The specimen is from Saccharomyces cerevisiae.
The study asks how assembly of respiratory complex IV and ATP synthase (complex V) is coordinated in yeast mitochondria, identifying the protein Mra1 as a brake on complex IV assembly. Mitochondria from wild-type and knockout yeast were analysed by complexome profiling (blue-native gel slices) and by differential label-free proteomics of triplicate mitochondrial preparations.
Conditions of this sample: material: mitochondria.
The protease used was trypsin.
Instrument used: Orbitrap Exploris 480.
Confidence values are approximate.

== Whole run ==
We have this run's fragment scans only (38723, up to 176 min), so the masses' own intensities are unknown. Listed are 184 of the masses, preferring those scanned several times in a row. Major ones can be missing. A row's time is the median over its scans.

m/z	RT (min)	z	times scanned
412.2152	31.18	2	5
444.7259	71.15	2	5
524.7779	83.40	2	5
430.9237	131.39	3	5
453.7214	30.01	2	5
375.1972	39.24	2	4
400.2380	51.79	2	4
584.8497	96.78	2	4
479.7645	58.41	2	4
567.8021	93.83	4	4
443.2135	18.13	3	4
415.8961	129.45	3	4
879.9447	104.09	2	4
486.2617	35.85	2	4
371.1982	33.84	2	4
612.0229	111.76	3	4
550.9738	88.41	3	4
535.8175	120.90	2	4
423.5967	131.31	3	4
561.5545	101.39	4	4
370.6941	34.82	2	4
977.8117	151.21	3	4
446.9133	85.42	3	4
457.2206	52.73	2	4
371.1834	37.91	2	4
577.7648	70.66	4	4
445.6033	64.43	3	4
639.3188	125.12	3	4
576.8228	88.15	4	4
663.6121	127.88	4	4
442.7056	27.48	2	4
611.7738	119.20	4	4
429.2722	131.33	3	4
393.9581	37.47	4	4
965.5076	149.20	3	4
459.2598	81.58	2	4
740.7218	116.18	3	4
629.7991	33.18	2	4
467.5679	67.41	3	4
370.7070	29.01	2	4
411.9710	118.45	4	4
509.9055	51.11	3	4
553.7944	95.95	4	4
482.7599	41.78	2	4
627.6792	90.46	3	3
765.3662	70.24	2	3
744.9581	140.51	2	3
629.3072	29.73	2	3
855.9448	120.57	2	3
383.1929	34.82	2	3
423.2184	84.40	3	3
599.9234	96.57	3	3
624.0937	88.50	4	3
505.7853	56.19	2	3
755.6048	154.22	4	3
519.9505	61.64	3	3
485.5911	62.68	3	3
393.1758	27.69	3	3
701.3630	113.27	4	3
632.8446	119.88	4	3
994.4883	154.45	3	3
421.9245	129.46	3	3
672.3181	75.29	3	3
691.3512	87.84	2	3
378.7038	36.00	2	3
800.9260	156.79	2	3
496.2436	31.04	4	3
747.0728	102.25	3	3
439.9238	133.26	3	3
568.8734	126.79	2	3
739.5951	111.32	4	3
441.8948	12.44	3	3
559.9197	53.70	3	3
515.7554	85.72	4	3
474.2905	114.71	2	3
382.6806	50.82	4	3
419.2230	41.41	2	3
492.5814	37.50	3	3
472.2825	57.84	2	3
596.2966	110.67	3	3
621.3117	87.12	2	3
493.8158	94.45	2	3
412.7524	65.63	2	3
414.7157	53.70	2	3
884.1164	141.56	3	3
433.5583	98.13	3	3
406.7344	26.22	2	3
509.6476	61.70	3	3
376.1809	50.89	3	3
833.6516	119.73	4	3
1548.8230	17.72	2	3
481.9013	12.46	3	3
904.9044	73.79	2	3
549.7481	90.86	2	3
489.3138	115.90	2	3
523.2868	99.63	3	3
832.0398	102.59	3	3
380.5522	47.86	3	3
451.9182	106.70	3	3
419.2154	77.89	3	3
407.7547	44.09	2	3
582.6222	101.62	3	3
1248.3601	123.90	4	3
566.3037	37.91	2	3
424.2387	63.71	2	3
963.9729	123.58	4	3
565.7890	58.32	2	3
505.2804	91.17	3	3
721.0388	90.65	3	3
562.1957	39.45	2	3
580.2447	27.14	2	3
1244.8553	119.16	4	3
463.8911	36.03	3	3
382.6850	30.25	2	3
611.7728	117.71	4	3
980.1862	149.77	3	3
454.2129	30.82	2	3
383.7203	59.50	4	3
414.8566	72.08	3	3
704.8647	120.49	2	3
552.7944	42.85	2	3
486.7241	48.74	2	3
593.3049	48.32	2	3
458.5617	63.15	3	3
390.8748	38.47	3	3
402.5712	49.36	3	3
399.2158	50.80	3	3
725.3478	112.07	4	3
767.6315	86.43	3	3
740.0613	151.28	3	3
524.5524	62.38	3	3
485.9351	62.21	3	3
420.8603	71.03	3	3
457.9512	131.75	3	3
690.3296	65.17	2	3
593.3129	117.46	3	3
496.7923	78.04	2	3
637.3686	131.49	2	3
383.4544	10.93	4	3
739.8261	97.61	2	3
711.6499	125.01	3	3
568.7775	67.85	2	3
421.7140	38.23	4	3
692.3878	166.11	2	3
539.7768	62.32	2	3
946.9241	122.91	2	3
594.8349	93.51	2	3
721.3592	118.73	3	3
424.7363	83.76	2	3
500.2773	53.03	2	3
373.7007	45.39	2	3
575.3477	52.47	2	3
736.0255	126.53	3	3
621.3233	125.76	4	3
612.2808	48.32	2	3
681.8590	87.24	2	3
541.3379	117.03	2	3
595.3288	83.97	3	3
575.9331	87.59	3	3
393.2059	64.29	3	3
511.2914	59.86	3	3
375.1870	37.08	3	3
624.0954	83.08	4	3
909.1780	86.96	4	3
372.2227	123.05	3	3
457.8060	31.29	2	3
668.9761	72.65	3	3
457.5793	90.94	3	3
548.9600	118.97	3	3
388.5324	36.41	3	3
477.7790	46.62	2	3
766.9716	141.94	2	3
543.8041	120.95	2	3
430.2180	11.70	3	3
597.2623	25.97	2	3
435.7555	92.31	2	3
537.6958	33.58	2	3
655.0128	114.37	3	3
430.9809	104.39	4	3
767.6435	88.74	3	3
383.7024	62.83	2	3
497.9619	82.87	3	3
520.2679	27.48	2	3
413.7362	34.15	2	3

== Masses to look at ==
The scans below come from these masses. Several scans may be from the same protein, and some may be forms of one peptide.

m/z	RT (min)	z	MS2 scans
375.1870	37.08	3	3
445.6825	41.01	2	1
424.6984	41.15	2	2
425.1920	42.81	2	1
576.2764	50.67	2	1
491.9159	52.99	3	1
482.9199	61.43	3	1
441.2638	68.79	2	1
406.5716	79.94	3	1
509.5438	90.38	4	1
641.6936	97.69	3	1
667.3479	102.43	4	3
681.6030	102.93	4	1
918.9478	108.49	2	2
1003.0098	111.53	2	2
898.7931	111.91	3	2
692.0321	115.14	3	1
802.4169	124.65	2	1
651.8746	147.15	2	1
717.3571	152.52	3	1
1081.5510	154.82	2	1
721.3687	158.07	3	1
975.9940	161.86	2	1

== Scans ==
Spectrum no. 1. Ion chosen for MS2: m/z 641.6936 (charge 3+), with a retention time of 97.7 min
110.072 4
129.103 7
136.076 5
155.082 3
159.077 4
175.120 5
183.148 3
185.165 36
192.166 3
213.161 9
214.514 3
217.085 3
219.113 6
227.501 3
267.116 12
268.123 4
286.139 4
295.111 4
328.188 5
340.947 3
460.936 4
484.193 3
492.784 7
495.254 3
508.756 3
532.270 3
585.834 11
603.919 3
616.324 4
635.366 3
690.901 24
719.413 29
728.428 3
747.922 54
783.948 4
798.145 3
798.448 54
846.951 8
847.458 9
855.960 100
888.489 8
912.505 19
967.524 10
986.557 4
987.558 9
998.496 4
Interpretation: VLDTGGPISVPVGRETLGR (almost certain, 99%)
Annotation: {"175.120": "y1 +R", "492.784": "y9^2+", "585.834": "y11^2+ +SV", "690.901": "y13^2+ +PI", "719.413": "y14^2+ +G", "747.922": "y15^2+ +G", "798.448": "y16^2+ +T", "855.960": "y17^2+ +D", "912.505": "y18^2+ +L", "213.161": "b2 +VL", "328.188": "b3 +D", "846.951": "y17-H2O^2+", "185.165": "a2", "155.082": "int(GP)", "159.077": "int(TG)", "847.458": "y17-H2O^2+ isotope"}

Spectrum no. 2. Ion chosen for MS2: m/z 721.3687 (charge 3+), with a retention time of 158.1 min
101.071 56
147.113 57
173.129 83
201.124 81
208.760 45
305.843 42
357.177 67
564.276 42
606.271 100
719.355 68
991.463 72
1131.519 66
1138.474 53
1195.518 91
Interpretation: unassigned

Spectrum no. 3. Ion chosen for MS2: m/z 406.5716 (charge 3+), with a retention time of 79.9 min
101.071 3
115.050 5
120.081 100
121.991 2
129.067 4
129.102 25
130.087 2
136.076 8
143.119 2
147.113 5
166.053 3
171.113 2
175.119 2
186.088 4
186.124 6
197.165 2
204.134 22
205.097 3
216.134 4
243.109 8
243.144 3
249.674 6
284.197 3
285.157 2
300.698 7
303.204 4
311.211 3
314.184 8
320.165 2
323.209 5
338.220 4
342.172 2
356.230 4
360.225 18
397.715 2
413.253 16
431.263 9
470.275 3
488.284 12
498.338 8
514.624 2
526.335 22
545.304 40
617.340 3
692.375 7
Interpretation: GGKIGLFGGAGVGK (almost certain, 99%)
Annotation: {"147.113": "y1 +K", "204.134": "y2 +G", "303.204": "y3 +V", "360.225": "y4 +G", "431.263": "y5 +A", "216.134": "y5^2+", "488.284": "y6 +G", "545.304": "y7 +G", "692.375": "y8 +F", "115.050": "b2 +GG", "243.144": "b3 +K", "356.230": "b4 +I", "413.253": "b5 +G", "526.335": "b6 +L", "129.102": "y1-H2O", "130.087": "y1-NH3", "186.124": "y2-H2O", "338.220": "b4-H2O", "498.338": "a6", "101.071": "int(GA-CO)", "129.067": "int(GA)", "143.119": "int(IG-CO)", "171.113": "int(IG)", "186.088": "int(GGA)", "205.097": "int(FG)", "243.109": "int(GGAG)", "284.197": "int(IGL)", "285.157": "int(GAGV)", "120.081": "immonium F"}

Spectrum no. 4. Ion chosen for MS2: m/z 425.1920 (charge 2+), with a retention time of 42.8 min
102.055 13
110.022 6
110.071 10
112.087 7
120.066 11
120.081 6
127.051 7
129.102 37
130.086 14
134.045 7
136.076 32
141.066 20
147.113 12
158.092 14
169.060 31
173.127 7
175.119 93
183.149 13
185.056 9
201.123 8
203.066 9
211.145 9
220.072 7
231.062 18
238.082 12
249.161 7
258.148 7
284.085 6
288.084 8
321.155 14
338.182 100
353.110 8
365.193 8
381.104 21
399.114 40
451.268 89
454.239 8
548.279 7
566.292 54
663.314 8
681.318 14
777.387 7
Interpretation: EGN(-17.03)DLYR (more likely than not, 75%); none of these (less likely, 25%)
Annotation: {"175.119": "y1 +R", "338.182": "y2 +Y", "451.268": "y3 +L", "566.292": "y4 +D", "663.314": "y5 +N(-17.03)", "284.085": "b3 +EGN(-17.03)", "399.114": "b4 +D", "158.092": "y1-NH3", "321.155": "y2-NH3", "548.279": "y4-H2O", "169.060": "b2-H2O", "381.104": "b4-H2O", "102.055": "a1", "112.087": "immonium R-NH3", "136.076": "immonium Y"}

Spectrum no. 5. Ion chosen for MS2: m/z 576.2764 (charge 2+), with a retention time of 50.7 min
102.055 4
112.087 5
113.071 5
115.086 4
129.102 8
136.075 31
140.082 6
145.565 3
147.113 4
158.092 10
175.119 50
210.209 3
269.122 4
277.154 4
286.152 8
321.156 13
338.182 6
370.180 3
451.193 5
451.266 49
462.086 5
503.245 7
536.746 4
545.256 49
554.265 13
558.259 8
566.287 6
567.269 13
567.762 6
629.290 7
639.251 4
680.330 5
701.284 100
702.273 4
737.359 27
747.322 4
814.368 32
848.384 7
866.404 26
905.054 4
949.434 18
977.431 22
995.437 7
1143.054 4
Interpretation: (+27.99)-TREGNDLYR (more likely than not, 70%); T(+27.99)REGNDLYR (less likely, 10%); none of these (less likely, 20%)
Annotation (best match): {"175.119": "y1 +R", "338.182": "y2 +Y", "451.266": "y3 +L", "566.287": "y4 +D", "680.330": "y5 +N", "737.359": "y6 +G", "866.404": "y7 +E", "286.152": "b2 +(+27.99)-TR", "701.284": "b6", "814.368": "b7 +L", "977.431": "b8 +Y", "158.092": "y1-NH3", "321.156": "y2-NH3", "848.384": "y7-H2O", "503.245": "y8-NH3^2+", "269.122": "b2-NH3", "102.055": "a1", "949.434": "a8", "567.269": "precursor-H2O^2+", "567.762": "precursor-NH3^2+", "277.154": "int(LY)", "112.087": "immonium R-NH3", "136.075": "immonium Y"}

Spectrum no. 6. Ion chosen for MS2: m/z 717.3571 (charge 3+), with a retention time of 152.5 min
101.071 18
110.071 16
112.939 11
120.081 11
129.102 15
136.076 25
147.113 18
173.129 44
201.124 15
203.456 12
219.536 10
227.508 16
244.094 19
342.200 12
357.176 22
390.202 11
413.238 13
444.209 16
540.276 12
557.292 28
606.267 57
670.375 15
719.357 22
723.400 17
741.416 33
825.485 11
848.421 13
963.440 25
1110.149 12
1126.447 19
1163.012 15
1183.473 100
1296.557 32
Interpretation: SLQDIIAILGM(+31.99)DELSEQDK (highly likely, 85%); none of these (less likely, 15%)
Annotation: {"147.113": "y1 +K", "390.202": "y3 +QD", "606.267": "y5 +SE", "719.357": "y6 +L", "963.440": "y8 +DE", "1126.447": "y9 +M(+31.99)", "1183.473": "y10 +G", "1296.557": "y11 +L", "201.124": "b2 +SL", "444.209": "b4 +QD", "557.292": "b5 +I", "670.375": "b6 +I", "741.416": "b7 +A", "129.102": "y1-H2O", "540.276": "b5-NH3", "723.400": "b7-H2O", "173.129": "a2", "244.094": "int(QD)", "342.200": "int(DII)", "357.176": "int(LQD)", "413.238": "int(DIIA)", "101.071": "immonium Q"}

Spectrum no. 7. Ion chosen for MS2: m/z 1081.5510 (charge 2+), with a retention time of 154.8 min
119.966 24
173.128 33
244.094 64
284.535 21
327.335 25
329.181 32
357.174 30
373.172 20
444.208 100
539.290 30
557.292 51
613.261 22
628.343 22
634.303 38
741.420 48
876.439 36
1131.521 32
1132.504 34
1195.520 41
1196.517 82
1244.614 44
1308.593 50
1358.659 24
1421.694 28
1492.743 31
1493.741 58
Interpretation: none found

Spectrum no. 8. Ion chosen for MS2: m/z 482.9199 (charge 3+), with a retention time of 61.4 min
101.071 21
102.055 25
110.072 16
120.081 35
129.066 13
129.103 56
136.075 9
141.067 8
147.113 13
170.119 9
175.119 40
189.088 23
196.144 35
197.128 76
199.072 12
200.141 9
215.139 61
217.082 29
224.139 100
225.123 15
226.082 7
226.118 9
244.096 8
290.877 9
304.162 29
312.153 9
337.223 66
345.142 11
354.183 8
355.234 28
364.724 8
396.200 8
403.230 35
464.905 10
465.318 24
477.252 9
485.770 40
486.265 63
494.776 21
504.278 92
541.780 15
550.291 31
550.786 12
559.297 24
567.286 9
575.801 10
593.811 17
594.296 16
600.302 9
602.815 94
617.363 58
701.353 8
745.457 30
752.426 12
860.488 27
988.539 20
Interpretation: ELSEQDKLTVER (almost certain, 99%)
Annotation: {"175.119": "y1 +R", "304.162": "y2 +E", "403.230": "y3 +V", "504.278": "y4 +T", "617.363": "y5 +L", "745.457": "y6 +K", "860.488": "y7 +D", "988.539": "y8 +Q", "494.776": "y8^2+", "559.297": "y9^2+ +E", "602.815": "y10^2+ +S", "486.265": "y4-H2O", "485.770": "y8-H2O^2+", "550.291": "y9-H2O^2+", "550.786": "y9-NH3^2+", "593.811": "y10-H2O^2+", "594.296": "y10-NH3^2+", "225.123": "b2-H2O", "312.153": "b3-H2O", "102.055": "a1", "215.139": "a2", "189.088": "int(SE-CO)", "199.072": "int(SE-H2O)", "217.082": "int(SE)", "345.142": "int(SEQ)", "101.071": "immonium Q"}

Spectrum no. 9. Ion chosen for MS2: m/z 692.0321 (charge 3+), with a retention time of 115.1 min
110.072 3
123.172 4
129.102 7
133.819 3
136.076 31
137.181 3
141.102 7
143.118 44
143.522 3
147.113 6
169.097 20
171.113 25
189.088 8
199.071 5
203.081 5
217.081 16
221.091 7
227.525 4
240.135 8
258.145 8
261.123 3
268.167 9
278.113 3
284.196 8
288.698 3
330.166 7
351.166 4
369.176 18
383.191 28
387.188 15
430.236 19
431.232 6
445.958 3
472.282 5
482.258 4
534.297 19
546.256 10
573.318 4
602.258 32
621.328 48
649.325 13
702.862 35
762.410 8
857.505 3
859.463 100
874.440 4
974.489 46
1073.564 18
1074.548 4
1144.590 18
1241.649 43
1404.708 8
Interpretation: GISELGIYPAVDPLDSK(+57.02)SR (more likely than not, 70%); none of these (less likely, 30%)
Annotation: {"534.297": "y4", "649.325": "y5 +D", "762.410": "y6 +L", "859.463": "y7 +P", "430.236": "y7^2+", "974.489": "y8 +D", "1073.564": "y9 +V", "1144.590": "y10 +A", "1241.649": "y11 +P", "621.328": "y11^2+", "1404.708": "y12 +Y", "702.862": "y12^2+", "171.113": "b2 +GI", "258.145": "b3 +S", "387.188": "b4 +E", "240.135": "b3-H2O", "369.176": "b4-H2O", "482.258": "b5-H2O", "143.118": "a2", "141.102": "int(PA-CO)", "169.097": "int(PA)", "189.088": "int(SE-CO)", "199.071": "int(SE-H2O)", "217.081": "int(SE)", "261.123": "int(YP)", "268.167": "int(PAV)", "284.196": "int(LGI)", "330.166": "int(ISE)", "383.191": "int(PAVD)", "431.232": "int(GIYP)", "136.076": "immonium Y"}

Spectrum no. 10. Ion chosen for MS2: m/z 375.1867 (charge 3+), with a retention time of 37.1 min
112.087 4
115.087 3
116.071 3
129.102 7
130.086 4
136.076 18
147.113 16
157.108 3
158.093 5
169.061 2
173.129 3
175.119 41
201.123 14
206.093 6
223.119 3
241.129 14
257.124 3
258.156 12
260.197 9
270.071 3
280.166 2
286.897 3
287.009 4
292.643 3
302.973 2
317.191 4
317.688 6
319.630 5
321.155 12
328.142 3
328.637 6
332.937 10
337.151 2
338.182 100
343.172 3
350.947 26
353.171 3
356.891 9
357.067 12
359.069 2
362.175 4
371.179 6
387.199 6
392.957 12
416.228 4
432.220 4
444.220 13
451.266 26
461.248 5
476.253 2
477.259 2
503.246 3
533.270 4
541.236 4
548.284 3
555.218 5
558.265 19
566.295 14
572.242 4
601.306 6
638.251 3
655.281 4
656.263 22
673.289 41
Interpretation: TREGNDLYR (almost certain, 99%)
Annotation: {"175.119": "y1 +R", "338.182": "y2 +Y", "451.266": "y3 +L", "566.295": "y4 +D", "258.156": "b2 +TR", "387.199": "b3 +E", "444.220": "b4 +G", "558.265": "b5 +N", "673.289": "b6 +D", "337.151": "b6^2+", "157.108": "y1-H2O", "158.093": "y1-NH3", "321.155": "y2-NH3", "548.284": "y4-H2O", "503.246": "y8-NH3^2+", "241.129": "b2-NH3", "541.236": "b5-NH3", "655.281": "b6-H2O", "656.263": "b6-NH3", "328.142": "b6-H2O^2+", "328.637": "b6-NH3^2+", "416.228": "a4", "343.172": "int(REG)", "112.087": "immonium R-NH3", "136.076": "immonium Y"}
Probable co-eluting peptide: KTM(+15.99)VLTDAAR, 3+, precursor 374.54. Ions: y3 317.191, y4 432.220, b4 476.253, y5 533.270

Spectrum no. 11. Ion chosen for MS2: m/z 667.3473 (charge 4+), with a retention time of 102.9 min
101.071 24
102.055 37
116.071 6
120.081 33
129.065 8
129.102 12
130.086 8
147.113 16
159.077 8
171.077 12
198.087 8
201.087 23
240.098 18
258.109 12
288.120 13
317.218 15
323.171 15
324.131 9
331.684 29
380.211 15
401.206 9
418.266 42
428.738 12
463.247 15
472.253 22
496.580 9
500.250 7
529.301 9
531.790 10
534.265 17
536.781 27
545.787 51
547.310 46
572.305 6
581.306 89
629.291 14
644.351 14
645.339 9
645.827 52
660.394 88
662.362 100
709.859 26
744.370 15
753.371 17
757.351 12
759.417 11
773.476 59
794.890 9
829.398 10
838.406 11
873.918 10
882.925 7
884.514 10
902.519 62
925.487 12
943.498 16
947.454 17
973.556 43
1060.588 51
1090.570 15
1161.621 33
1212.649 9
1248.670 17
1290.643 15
Interpretation: KPIHADPPSFAEQSTSAEILETGIK (almost certain, 99%)
Annotation: {"147.113": "y1 +K", "317.218": "y3 +GI", "418.266": "y4 +T", "547.310": "y5 +E", "660.394": "y6 +L", "773.476": "y7 +I", "902.519": "y8 +E", "973.556": "y9 +A", "1060.588": "y10 +S", "1248.670": "y12 +ST", "662.362": "b6", "331.684": "b6^2+", "759.417": "b7 +P", "380.211": "b7^2+", "428.738": "b8^2+ +P", "943.498": "b9 +S", "472.253": "b9^2+", "1090.570": "b10 +F", "545.787": "b10^2+", "581.306": "b11^2+ +A", "1290.643": "b12 +E", "645.827": "b12^2+", "709.859": "b13^2+ +Q", "753.371": "b14^2+ +S", "882.925": "b17^2+ +TSA", "947.454": "b18^2+ +E", "129.102": "y1-H2O", "130.086": "y1-NH3", "529.301": "y5-H2O", "884.514": "y8-H2O", "644.351": "b6-H2O", "645.339": "b6-NH3", "323.171": "b6-NH3^2+", "925.487": "b9-H2O", "463.247": "b9-H2O^2+", "536.781": "b10-H2O^2+", "572.305": "b11-H2O^2+", "744.370": "b14-H2O^2+", "794.890": "b15-H2O^2+", "838.406": "b16-H2O^2+", "873.918": "b17-H2O^2+", "159.077": "int(SA)", "201.087": "int(AE)", "240.098": "int(EQ-H2O)", "258.109": "int(EQ)", "288.120": "int(SAE)", "324.131": "int(HAD)", "401.206": "int(SAEI)", "500.250": "int(PPSFA)", "534.265": "int(PIHAD)", "629.291": "int(PPSFAE)", "101.071": "immonium Q", "102.055": "immonium E", "120.081": "immonium F"}

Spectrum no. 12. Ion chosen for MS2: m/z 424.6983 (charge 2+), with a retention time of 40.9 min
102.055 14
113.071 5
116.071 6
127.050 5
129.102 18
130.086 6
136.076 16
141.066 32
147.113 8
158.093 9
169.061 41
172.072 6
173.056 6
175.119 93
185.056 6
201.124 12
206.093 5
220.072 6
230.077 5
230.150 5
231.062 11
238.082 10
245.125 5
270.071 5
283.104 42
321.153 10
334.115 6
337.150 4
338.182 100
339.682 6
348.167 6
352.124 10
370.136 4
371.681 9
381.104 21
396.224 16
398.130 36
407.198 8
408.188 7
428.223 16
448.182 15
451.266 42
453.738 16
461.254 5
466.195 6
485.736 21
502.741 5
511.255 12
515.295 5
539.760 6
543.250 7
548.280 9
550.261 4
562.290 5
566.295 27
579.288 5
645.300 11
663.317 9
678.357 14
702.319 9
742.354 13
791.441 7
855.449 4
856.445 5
Against scan 10, this peptide measures about 275.16 Da lighter. Shared peaks include that scan's y1, y2, y3 and y4. Shifted by that mass: scan 10's b4 to 169.061 (b2 here), b5 to 283.104 (b3 here), b6 to 398.130 (b4 here).
Interpretation: (-18.01)-EGNDLYR (more likely than not, 65%); none of these (less likely, 35%)
Annotation: {"175.119": "y1 +R", "338.182": "y2 +Y", "451.266": "y3 +L", "566.295": "y4 +D", "169.061": "b2 +(-18.01)-EG", "283.104": "b3 +N", "398.130": "b4 +D", "158.093": "y1-NH3", "321.153": "y2-NH3", "548.280": "y4-H2O", "381.104": "b4-NH3", "141.066": "a2", "370.136": "a4", "172.072": "int(GN)", "230.077": "int(ND)", "102.055": "immonium E", "136.076": "immonium Y"}

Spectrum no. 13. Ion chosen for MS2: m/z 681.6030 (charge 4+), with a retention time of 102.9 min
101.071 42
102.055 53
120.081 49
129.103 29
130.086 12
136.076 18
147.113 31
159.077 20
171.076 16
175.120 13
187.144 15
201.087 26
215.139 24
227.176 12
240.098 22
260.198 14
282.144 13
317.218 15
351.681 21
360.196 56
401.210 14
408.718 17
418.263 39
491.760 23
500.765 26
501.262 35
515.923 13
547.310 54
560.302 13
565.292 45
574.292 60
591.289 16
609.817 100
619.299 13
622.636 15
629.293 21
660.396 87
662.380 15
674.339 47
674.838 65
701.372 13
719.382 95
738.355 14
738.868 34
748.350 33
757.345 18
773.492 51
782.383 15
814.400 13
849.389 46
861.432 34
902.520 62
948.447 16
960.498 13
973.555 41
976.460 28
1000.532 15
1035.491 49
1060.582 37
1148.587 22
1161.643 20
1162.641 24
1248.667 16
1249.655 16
Interpretation: KPIH(+57.02)ADPPSFAEQSTSAEILETGIK (less likely, 35%); K(+57.02)PIHADPPSFAEQSTSAEILETGIK (less likely, 25%); (+57.02)-KPIHADPPSFAEQSTSAEILETGIK (less likely, 5%); none of these (less likely, 35%)
Annotation (best match): {"147.113": "y1 +K", "260.198": "y2 +I", "317.218": "y3 +G", "418.263": "y4 +T", "547.310": "y5 +E", "660.396": "y6 +L", "902.520": "y8 +EI", "973.555": "y9 +A", "1060.582": "y10 +S", "1161.643": "y11 +T", "1248.667": "y12 +S", "719.382": "b6", "360.196": "b6^2+", "408.718": "b7^2+ +P", "1000.532": "b9 +PS", "500.765": "b9^2+", "574.292": "b10^2+ +F", "609.817": "b11^2+ +A", "674.339": "b12^2+ +E", "738.355": "b13^2+ +Q", "129.103": "y1-H2O", "130.086": "y1-NH3", "701.372": "b6-H2O", "351.681": "b6-NH3^2+", "491.760": "b9-H2O^2+", "565.292": "b10-H2O^2+", "159.077": "int(SA)", "201.087": "int(AE)", "227.176": "int(IL)", "282.144": "int(PPS)", "591.289": "int(PIH(+57.02)AD)", "629.293": "int(PPSFAE)", "101.071": "immonium Q", "102.055": "immonium E", "120.081": "immonium F", "674.838": "b12^2+ isotope", "1162.641": "y11 isotope"}

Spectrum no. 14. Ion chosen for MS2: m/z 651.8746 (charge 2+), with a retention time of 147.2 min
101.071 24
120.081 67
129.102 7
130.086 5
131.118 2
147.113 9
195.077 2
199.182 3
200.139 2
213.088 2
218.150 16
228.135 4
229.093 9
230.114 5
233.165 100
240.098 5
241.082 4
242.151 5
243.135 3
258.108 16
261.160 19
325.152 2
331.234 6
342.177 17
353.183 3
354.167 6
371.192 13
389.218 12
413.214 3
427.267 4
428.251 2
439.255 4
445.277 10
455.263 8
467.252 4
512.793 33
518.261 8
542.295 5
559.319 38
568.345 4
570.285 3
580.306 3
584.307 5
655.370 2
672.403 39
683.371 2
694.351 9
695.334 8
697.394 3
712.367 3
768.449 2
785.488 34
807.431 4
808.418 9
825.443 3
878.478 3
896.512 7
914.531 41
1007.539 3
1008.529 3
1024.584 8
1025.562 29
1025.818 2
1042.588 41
Interpretation: FIQELINNIAK (almost certain, 99%)
Annotation: {"147.113": "y1 +K", "218.150": "y2 +A", "331.234": "y3 +I", "445.277": "y4 +N", "559.319": "y5 +N", "672.403": "y6 +I", "785.488": "y7 +L", "914.531": "y8 +E", "1042.588": "y9 +Q", "261.160": "b2 +FI", "389.218": "b3 +Q", "518.261": "b4 +E", "129.102": "y1-H2O", "130.086": "y1-NH3", "200.139": "y2-H2O", "427.267": "y4-H2O", "428.251": "y4-NH3", "542.295": "y5-NH3", "896.512": "y8-H2O", "1024.584": "y9-H2O", "1025.562": "y9-NH3", "512.793": "y9-H2O^2+", "233.165": "a2", "228.135": "int(IN)", "229.093": "int(NN)", "230.114": "int(QE-CO)", "240.098": "int(QE-H2O)", "242.151": "int(IQ)", "243.135": "int(EL)", "258.108": "int(QE)", "342.177": "int(INN)", "353.183": "int(IQE-H2O)", "371.192": "int(IQE)", "413.214": "int(NNIA)", "455.263": "int(LINN)", "101.071": "immonium Q", "120.081": "immonium F"}

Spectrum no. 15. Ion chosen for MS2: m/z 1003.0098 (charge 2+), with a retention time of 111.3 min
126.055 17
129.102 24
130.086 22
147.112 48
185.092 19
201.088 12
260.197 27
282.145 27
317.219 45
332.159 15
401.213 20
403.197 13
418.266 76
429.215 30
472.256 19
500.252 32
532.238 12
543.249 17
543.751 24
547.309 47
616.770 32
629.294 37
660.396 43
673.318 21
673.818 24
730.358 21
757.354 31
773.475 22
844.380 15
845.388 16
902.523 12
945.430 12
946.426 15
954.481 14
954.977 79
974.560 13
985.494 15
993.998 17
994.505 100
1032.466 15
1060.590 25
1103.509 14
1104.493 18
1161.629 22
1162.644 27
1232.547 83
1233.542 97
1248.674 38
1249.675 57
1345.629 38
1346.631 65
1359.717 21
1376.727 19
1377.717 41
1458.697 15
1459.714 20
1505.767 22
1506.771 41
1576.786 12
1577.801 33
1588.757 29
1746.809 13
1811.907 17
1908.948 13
Relative to scan 11, this peptide measures about 661.36 Da lighter. The peaks in common include that scan's y3, y4, y5, y6, y7, y8, y10 and y12. Moved by the same mass: that scan's b9 to 282.145 (b3 here), b10 to 429.215 (b4 here), b12 to 629.294 (b6 here).
Interpretation: PPSFAEQSTSAEILETGIK (almost certain, 98%)
Annotation: {"147.112": "y1 +K", "260.197": "y2 +I", "317.219": "y3 +G", "418.266": "y4 +T", "547.309": "y5 +E", "660.396": "y6 +L", "773.475": "y7 +I", "902.523": "y8 +E", "1060.590": "y10 +SA", "1161.629": "y11 +T", "1248.674": "y12 +S", "1376.727": "y13 +Q", "1505.767": "y14 +E", "1576.786": "y15 +A", "954.481": "y18^2+ +PSF", "282.145": "b3 +PPS", "429.215": "b4 +F", "500.252": "b5 +A", "629.294": "b6 +E", "757.354": "b7 +Q", "844.380": "b8 +S", "945.430": "b9 +T", "1032.466": "b10 +S", "1103.509": "b11 +A", "1232.547": "b12 +E", "1345.629": "b13 +I", "1458.697": "b14 +L", "129.102": "y1-H2O", "130.086": "y1-NH3", "1359.717": "y13-NH3", "472.256": "a5", "993.998": "precursor-H2O^2+", "994.505": "precursor-NH3^2+", "185.092": "int(PS)", "201.088": "int(AE)", "332.159": "int(PSF)", "403.197": "int(PSFA)", "532.238": "int(PSFAE)", "845.388": "b8 isotope", "1233.542": "b12 isotope", "1249.675": "y12 isotope"}

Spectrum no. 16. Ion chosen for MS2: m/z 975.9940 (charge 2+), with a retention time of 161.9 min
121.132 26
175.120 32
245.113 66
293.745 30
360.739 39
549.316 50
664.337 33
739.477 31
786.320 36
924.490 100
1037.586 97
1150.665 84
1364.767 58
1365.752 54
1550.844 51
Interpretation: unassigned

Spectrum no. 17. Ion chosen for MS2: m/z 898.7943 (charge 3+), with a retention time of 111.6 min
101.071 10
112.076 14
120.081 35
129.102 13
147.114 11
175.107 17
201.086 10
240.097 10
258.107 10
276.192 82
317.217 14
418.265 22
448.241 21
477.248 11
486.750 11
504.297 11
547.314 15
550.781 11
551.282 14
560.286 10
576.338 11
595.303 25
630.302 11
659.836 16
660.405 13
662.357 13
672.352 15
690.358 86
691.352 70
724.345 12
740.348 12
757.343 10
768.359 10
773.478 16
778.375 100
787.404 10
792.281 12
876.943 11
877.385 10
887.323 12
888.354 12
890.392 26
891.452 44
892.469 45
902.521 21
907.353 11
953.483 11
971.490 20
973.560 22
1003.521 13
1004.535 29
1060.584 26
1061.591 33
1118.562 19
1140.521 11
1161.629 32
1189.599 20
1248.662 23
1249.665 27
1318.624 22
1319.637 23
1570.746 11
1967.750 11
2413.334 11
Relative to scan 11, this peptide measures about 28.00 Da heavier. Recurring here: that scan's y4, y5, y6, y7, y8, y9, y10 and y12. Shifted by that mass, divided by the ion's charge: that scan's b6 to 690.358, b7 to 787.404, b9 to 971.490, b10 to 1118.562, b11^2+ to 595.303.
Interpretation: K(+27.99)PIHADPPSFAEQSTSAEILETGIK (more likely than not, 80%); (+27.99)-KPIHADPPSFAEQSTSAEILETGIK (less likely, 5%)
Annotation (best match): {"147.114": "y1 +K", "317.217": "y3 +GI", "418.265": "y4 +T", "547.314": "y5 +E", "660.405": "y6 +L", "773.478": "y7 +I", "902.521": "y8 +E", "973.560": "y9 +A", "1060.584": "y10 +S", "1161.629": "y11 +T", "1248.662": "y12 +S", "504.297": "b4", "690.358": "b6 +AD", "787.404": "b7 +P", "971.490": "b9 +PS", "1118.562": "b10 +F", "1189.599": "b11 +A", "595.303": "b11^2+", "1318.624": "b12 +E", "659.836": "b12^2+", "672.352": "b6-H2O", "953.483": "b9-H2O", "477.248": "b9-H2O^2+", "550.781": "b10-H2O^2+", "551.282": "b10-NH3^2+", "129.102": "a1", "662.357": "a6", "201.086": "int(AE)", "240.097": "int(EQ-H2O)", "258.107": "int(EQ)", "101.071": "immonium Q", "120.081": "immonium F", "1061.591": "y10 isotope", "1249.665": "y12 isotope", "1319.637": "b12 isotope"}

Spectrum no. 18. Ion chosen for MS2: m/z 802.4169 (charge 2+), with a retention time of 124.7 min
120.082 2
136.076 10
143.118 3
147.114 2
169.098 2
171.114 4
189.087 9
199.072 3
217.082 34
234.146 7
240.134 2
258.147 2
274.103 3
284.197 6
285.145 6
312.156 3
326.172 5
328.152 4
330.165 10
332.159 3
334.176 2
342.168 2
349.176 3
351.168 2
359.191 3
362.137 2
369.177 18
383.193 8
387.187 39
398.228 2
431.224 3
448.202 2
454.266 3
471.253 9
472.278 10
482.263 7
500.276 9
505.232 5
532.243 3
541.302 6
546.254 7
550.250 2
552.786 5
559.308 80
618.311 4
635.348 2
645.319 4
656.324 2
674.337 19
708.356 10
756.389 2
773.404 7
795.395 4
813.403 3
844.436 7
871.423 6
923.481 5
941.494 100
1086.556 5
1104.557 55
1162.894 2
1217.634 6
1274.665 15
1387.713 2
Interpretation: SELGIYPAVDPLDSK (almost certain, 99%)
Annotation: {"147.114": "y1 +K", "234.146": "y2 +S", "349.176": "y3 +D", "559.308": "y5 +PL", "674.337": "y6 +D", "773.404": "y7 +V", "844.436": "y8 +A", "941.494": "y9 +P", "471.253": "y9^2+", "1104.557": "y10 +Y", "552.786": "y10^2+", "1217.634": "y11 +I", "1274.665": "y12 +G", "217.082": "b2 +SE", "330.165": "b3 +L", "387.187": "b4 +G", "500.276": "b5 +I", "541.302": "y5-H2O", "656.324": "y6-H2O", "756.389": "y7-NH3", "923.481": "y9-H2O", "1086.556": "y10-H2O", "199.072": "b2-H2O", "312.156": "b3-H2O", "369.177": "b4-H2O", "482.263": "b5-H2O", "645.319": "b6-H2O", "813.403": "b8-H2O", "189.087": "a2", "359.191": "a4", "472.278": "a5", "143.118": "int(LG-CO)", "169.098": "int(PA)", "171.114": "int(LG)", "284.197": "int(LGI)", "326.172": "int(DPL)", "332.159": "int(YPA)", "334.176": "int(GIY)", "383.193": "int(PAVD)", "136.076": "immonium Y"}

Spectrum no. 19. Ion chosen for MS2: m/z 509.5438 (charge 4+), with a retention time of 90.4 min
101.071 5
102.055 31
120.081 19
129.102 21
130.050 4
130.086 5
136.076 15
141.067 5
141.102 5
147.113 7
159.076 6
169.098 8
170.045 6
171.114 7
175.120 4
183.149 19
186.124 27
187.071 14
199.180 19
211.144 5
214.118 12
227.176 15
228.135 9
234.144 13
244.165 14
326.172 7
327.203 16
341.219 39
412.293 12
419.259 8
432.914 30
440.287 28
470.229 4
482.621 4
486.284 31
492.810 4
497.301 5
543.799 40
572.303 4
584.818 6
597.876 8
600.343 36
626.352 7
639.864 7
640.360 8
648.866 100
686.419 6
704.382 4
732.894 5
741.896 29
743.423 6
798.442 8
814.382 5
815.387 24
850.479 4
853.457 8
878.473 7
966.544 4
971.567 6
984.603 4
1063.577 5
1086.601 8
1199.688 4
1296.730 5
Interpretation: IINVIGEPIDERGPIK(+57.02)SK (highly likely, 90%)
Annotation: {"147.113": "y1 +K", "234.144": "y2 +S", "419.259": "y3 +K(+57.02)", "686.419": "y6 +GPI", "971.567": "y8 +ER", "486.284": "y8^2+", "1086.601": "y9 +D", "543.799": "y9^2+", "1199.688": "y10 +I", "600.343": "y10^2+", "1296.730": "y11 +P", "648.866": "y11^2+", "432.914": "y11^3+", "741.896": "y13^2+ +GE", "798.442": "y14^2+ +I", "227.176": "b2 +II", "341.219": "b3 +N", "440.287": "b4 +V", "129.102": "y1-H2O", "130.086": "y1-NH3", "639.864": "y11-H2O^2+", "640.360": "y11-NH3^2+", "704.382": "y12-H2O^2+", "732.894": "y13-H2O^2+", "199.180": "a2", "412.293": "a4", "159.076": "int(GE-CO)", "171.114": "int(IG)", "183.149": "int(PI-CO)", "186.124": "int(NV-CO)", "187.071": "int(GE)", "211.144": "int(PI)", "214.118": "int(NV)", "228.135": "int(IN)", "326.172": "int(PID)", "327.203": "int(INV)", "102.055": "immonium E"}

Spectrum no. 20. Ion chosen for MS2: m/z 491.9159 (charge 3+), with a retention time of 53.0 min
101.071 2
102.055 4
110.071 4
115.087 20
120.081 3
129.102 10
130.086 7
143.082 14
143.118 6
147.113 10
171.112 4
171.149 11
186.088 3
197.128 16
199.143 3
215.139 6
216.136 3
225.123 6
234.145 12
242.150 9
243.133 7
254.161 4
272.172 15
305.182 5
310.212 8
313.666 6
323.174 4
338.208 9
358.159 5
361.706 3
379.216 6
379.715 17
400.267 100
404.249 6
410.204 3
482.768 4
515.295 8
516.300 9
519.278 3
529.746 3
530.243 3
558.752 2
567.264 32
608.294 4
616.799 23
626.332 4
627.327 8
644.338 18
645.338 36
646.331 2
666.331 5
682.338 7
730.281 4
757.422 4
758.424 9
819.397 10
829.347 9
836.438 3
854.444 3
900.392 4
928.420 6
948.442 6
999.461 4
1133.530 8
Interpretation: AAVVGQEHYDVASK (almost certain, 99%)
Annotation: {"147.113": "y1 +K", "234.145": "y2 +S", "305.182": "y3 +A", "404.249": "y4 +V", "519.278": "y5 +D", "682.338": "y6 +Y", "819.397": "y7 +H", "410.204": "y7^2+", "948.442": "y8 +E", "1133.530": "y10 +GQ", "567.264": "y10^2+", "616.799": "y11^2+ +V", "666.331": "y12^2+ +V", "143.082": "b2 +AA", "242.150": "b3 +V", "129.102": "y1-H2O", "130.086": "y1-NH3", "216.136": "y2-H2O", "529.746": "y9-H2O^2+", "530.243": "y9-NH3^2+", "558.752": "y10-NH3^2+", "115.087": "a2", "101.071": "immonium Q", "102.055": "immonium E", "110.071": "immonium H"}

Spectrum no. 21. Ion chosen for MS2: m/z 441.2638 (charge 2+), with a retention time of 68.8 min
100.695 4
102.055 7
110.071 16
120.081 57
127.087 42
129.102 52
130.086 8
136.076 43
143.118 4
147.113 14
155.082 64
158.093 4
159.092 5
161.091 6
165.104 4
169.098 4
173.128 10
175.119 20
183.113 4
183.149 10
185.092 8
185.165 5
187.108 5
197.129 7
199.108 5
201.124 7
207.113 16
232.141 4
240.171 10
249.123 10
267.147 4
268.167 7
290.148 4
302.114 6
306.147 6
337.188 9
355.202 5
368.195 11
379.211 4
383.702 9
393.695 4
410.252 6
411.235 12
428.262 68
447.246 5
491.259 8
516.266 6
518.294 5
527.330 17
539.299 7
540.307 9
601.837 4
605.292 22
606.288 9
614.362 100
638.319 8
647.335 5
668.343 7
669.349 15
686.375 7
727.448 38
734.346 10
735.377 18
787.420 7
Interpretation: GPISVPVGR (almost certain, 99%)
Annotation: {"175.119": "y1 +R", "232.141": "y2 +G", "428.262": "y4 +PV", "527.330": "y5 +V", "614.362": "y6 +S", "727.448": "y7 +I", "155.082": "b2 +GP", "268.167": "b3 +I", "355.202": "b4 +S", "158.093": "y1-NH3", "410.252": "y4-H2O", "411.235": "y4-NH3", "337.188": "b4-H2O", "127.087": "a2", "240.171": "a3", "169.098": "int(SV-H2O)", "173.128": "int(IS-CO)", "183.113": "int(IS-H2O)", "187.108": "int(SV)", "197.129": "int(VP)", "201.124": "int(IS)"}

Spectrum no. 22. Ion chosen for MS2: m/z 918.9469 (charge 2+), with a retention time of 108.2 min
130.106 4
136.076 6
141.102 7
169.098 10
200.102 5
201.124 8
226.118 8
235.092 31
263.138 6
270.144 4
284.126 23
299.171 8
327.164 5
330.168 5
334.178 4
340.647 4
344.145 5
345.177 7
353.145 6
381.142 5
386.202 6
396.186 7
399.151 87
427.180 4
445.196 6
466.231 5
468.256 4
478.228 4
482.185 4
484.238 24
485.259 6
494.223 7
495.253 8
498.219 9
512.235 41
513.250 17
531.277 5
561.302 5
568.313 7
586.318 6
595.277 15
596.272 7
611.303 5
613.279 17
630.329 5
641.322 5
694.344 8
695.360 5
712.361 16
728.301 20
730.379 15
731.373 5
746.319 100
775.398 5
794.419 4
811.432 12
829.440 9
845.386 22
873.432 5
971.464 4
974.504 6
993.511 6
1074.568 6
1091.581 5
Interpretation: GSVTSVQAVYVPADDLTD (highly likely, 90%)
Annotation: {"235.092": "y2 +TD", "746.319": "y7", "845.386": "y8 +V", "345.177": "b4", "531.277": "b6 +SV", "730.379": "b8 +QA", "829.440": "b9 +V", "1091.581": "b11 +YV", "330.168": "y3-H2O", "445.196": "y4-H2O", "728.301": "y7-H2O", "226.118": "b3-H2O", "327.164": "b4-H2O", "641.322": "b7-H2O", "712.361": "b8-H2O", "811.432": "b9-H2O", "974.504": "b10-H2O", "284.126": "int(PAD)", "299.171": "int(VQA)", "334.178": "int(AVY)", "344.145": "int(DDL)", "386.202": "int(SVQA)", "399.151": "int(PADD)", "512.235": "int(PADDL)", "613.279": "int(PADDLT)", "136.076": "immonium Y"}

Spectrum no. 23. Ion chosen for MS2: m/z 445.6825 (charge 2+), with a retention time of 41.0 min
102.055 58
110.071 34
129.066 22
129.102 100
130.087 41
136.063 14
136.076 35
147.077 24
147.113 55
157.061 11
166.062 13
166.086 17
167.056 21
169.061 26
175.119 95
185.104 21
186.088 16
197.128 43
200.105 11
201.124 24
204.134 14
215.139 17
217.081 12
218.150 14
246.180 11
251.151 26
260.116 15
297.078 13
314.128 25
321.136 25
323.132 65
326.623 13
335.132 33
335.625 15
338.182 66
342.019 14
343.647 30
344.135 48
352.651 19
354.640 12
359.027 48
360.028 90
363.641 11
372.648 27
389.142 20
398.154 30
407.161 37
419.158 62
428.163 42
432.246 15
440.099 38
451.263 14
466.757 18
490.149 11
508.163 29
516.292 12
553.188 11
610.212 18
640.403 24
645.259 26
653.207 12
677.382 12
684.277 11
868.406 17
Compared with scan 10, this peptide measures about 233.19 Da lighter. Recurring here: scan 10's y1, y2 and y3. Moved by the same mass: scan 10's b6 to 440.099 (b4 here).
Interpretation: EGNDLYR, carrying an aluminium ion in place of three protons (+23.958 Da) at an undetermined site (highly likely, 90%)
Annotation: {"175.119": "y1 +R", "338.182": "y2 +Y", "451.263": "y3 +L", "440.099": "b4", "553.188": "b5 +L", "297.078": "a3", "136.076": "immonium Y"}

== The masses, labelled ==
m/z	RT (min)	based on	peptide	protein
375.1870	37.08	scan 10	TREGNDLYR	ATP2
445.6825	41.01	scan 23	EGNDLYR with an aluminium ion in place of three protons (+23.958 Da); the site is not settled	ATP2
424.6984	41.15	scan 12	(-18.01)-EGNDLYR (uncertain)	ATP2, if the peptide is right
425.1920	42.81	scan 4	EGN(-17.03)DLYR (uncertain)	ATP2, if the peptide is right
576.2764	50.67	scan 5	(+27.99)-TREGNDLYR (uncertain)	ATP2, if the peptide is right
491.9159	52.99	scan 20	AAVVGQEHYDVASK	ATP2
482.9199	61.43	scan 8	ELSEQDKLTVER	ATP2
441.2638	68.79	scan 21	GPISVPVGR	ATP2
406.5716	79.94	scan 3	GGKIGLFGGAGVGK	ATP2
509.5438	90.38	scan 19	IINVIGEPIDERGPIK(+57.02)SK	ATP2
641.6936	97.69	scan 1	VLDTGGPISVPVGRETLGR	ATP2
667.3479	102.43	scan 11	KPIHADPPSFAEQSTSAEILETGIK	ATP2
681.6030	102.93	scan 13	KPIH(+57.02)ADPPSFAEQSTSAEILETGIK (only a guess)	ATP2, if the peptide is right
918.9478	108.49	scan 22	GSVTSVQAVYVPADDLTD	ATP2
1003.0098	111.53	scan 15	PPSFAEQSTSAEILETGIK	ATP2
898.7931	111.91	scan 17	K(+27.99)PIHADPPSFAEQSTSAEILETGIK (site uncertain)	ATP2
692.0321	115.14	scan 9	GISELGIYPAVDPLDSK(+57.02)SR (uncertain)	ATP2, if the peptide is right
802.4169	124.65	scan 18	SELGIYPAVDPLDSK	ATP2
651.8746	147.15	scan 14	FIQELINNIAK	ATP2
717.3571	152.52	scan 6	SLQDIIAILGM(+31.99)DELSEQDK	ATP2
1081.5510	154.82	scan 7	unknown	-
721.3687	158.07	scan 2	unknown	-
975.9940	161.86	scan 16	unknown	-

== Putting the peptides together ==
- Scans 1, 3, 6, 8, 10, 11, 14, 15, 17, 18, 19, 20, 21, 22 and 23: 14 peptides of ATP synthase subunit beta, mitochondrial (ATP2, P00830). These scans cover residues 109-145, 148-172, 183-196, 199-209, 224-232, 335-352, 373-387, 393-406 and 416-439 of its 511 residues. Scans 4, 5, 9, 12 and 13 may belong here too.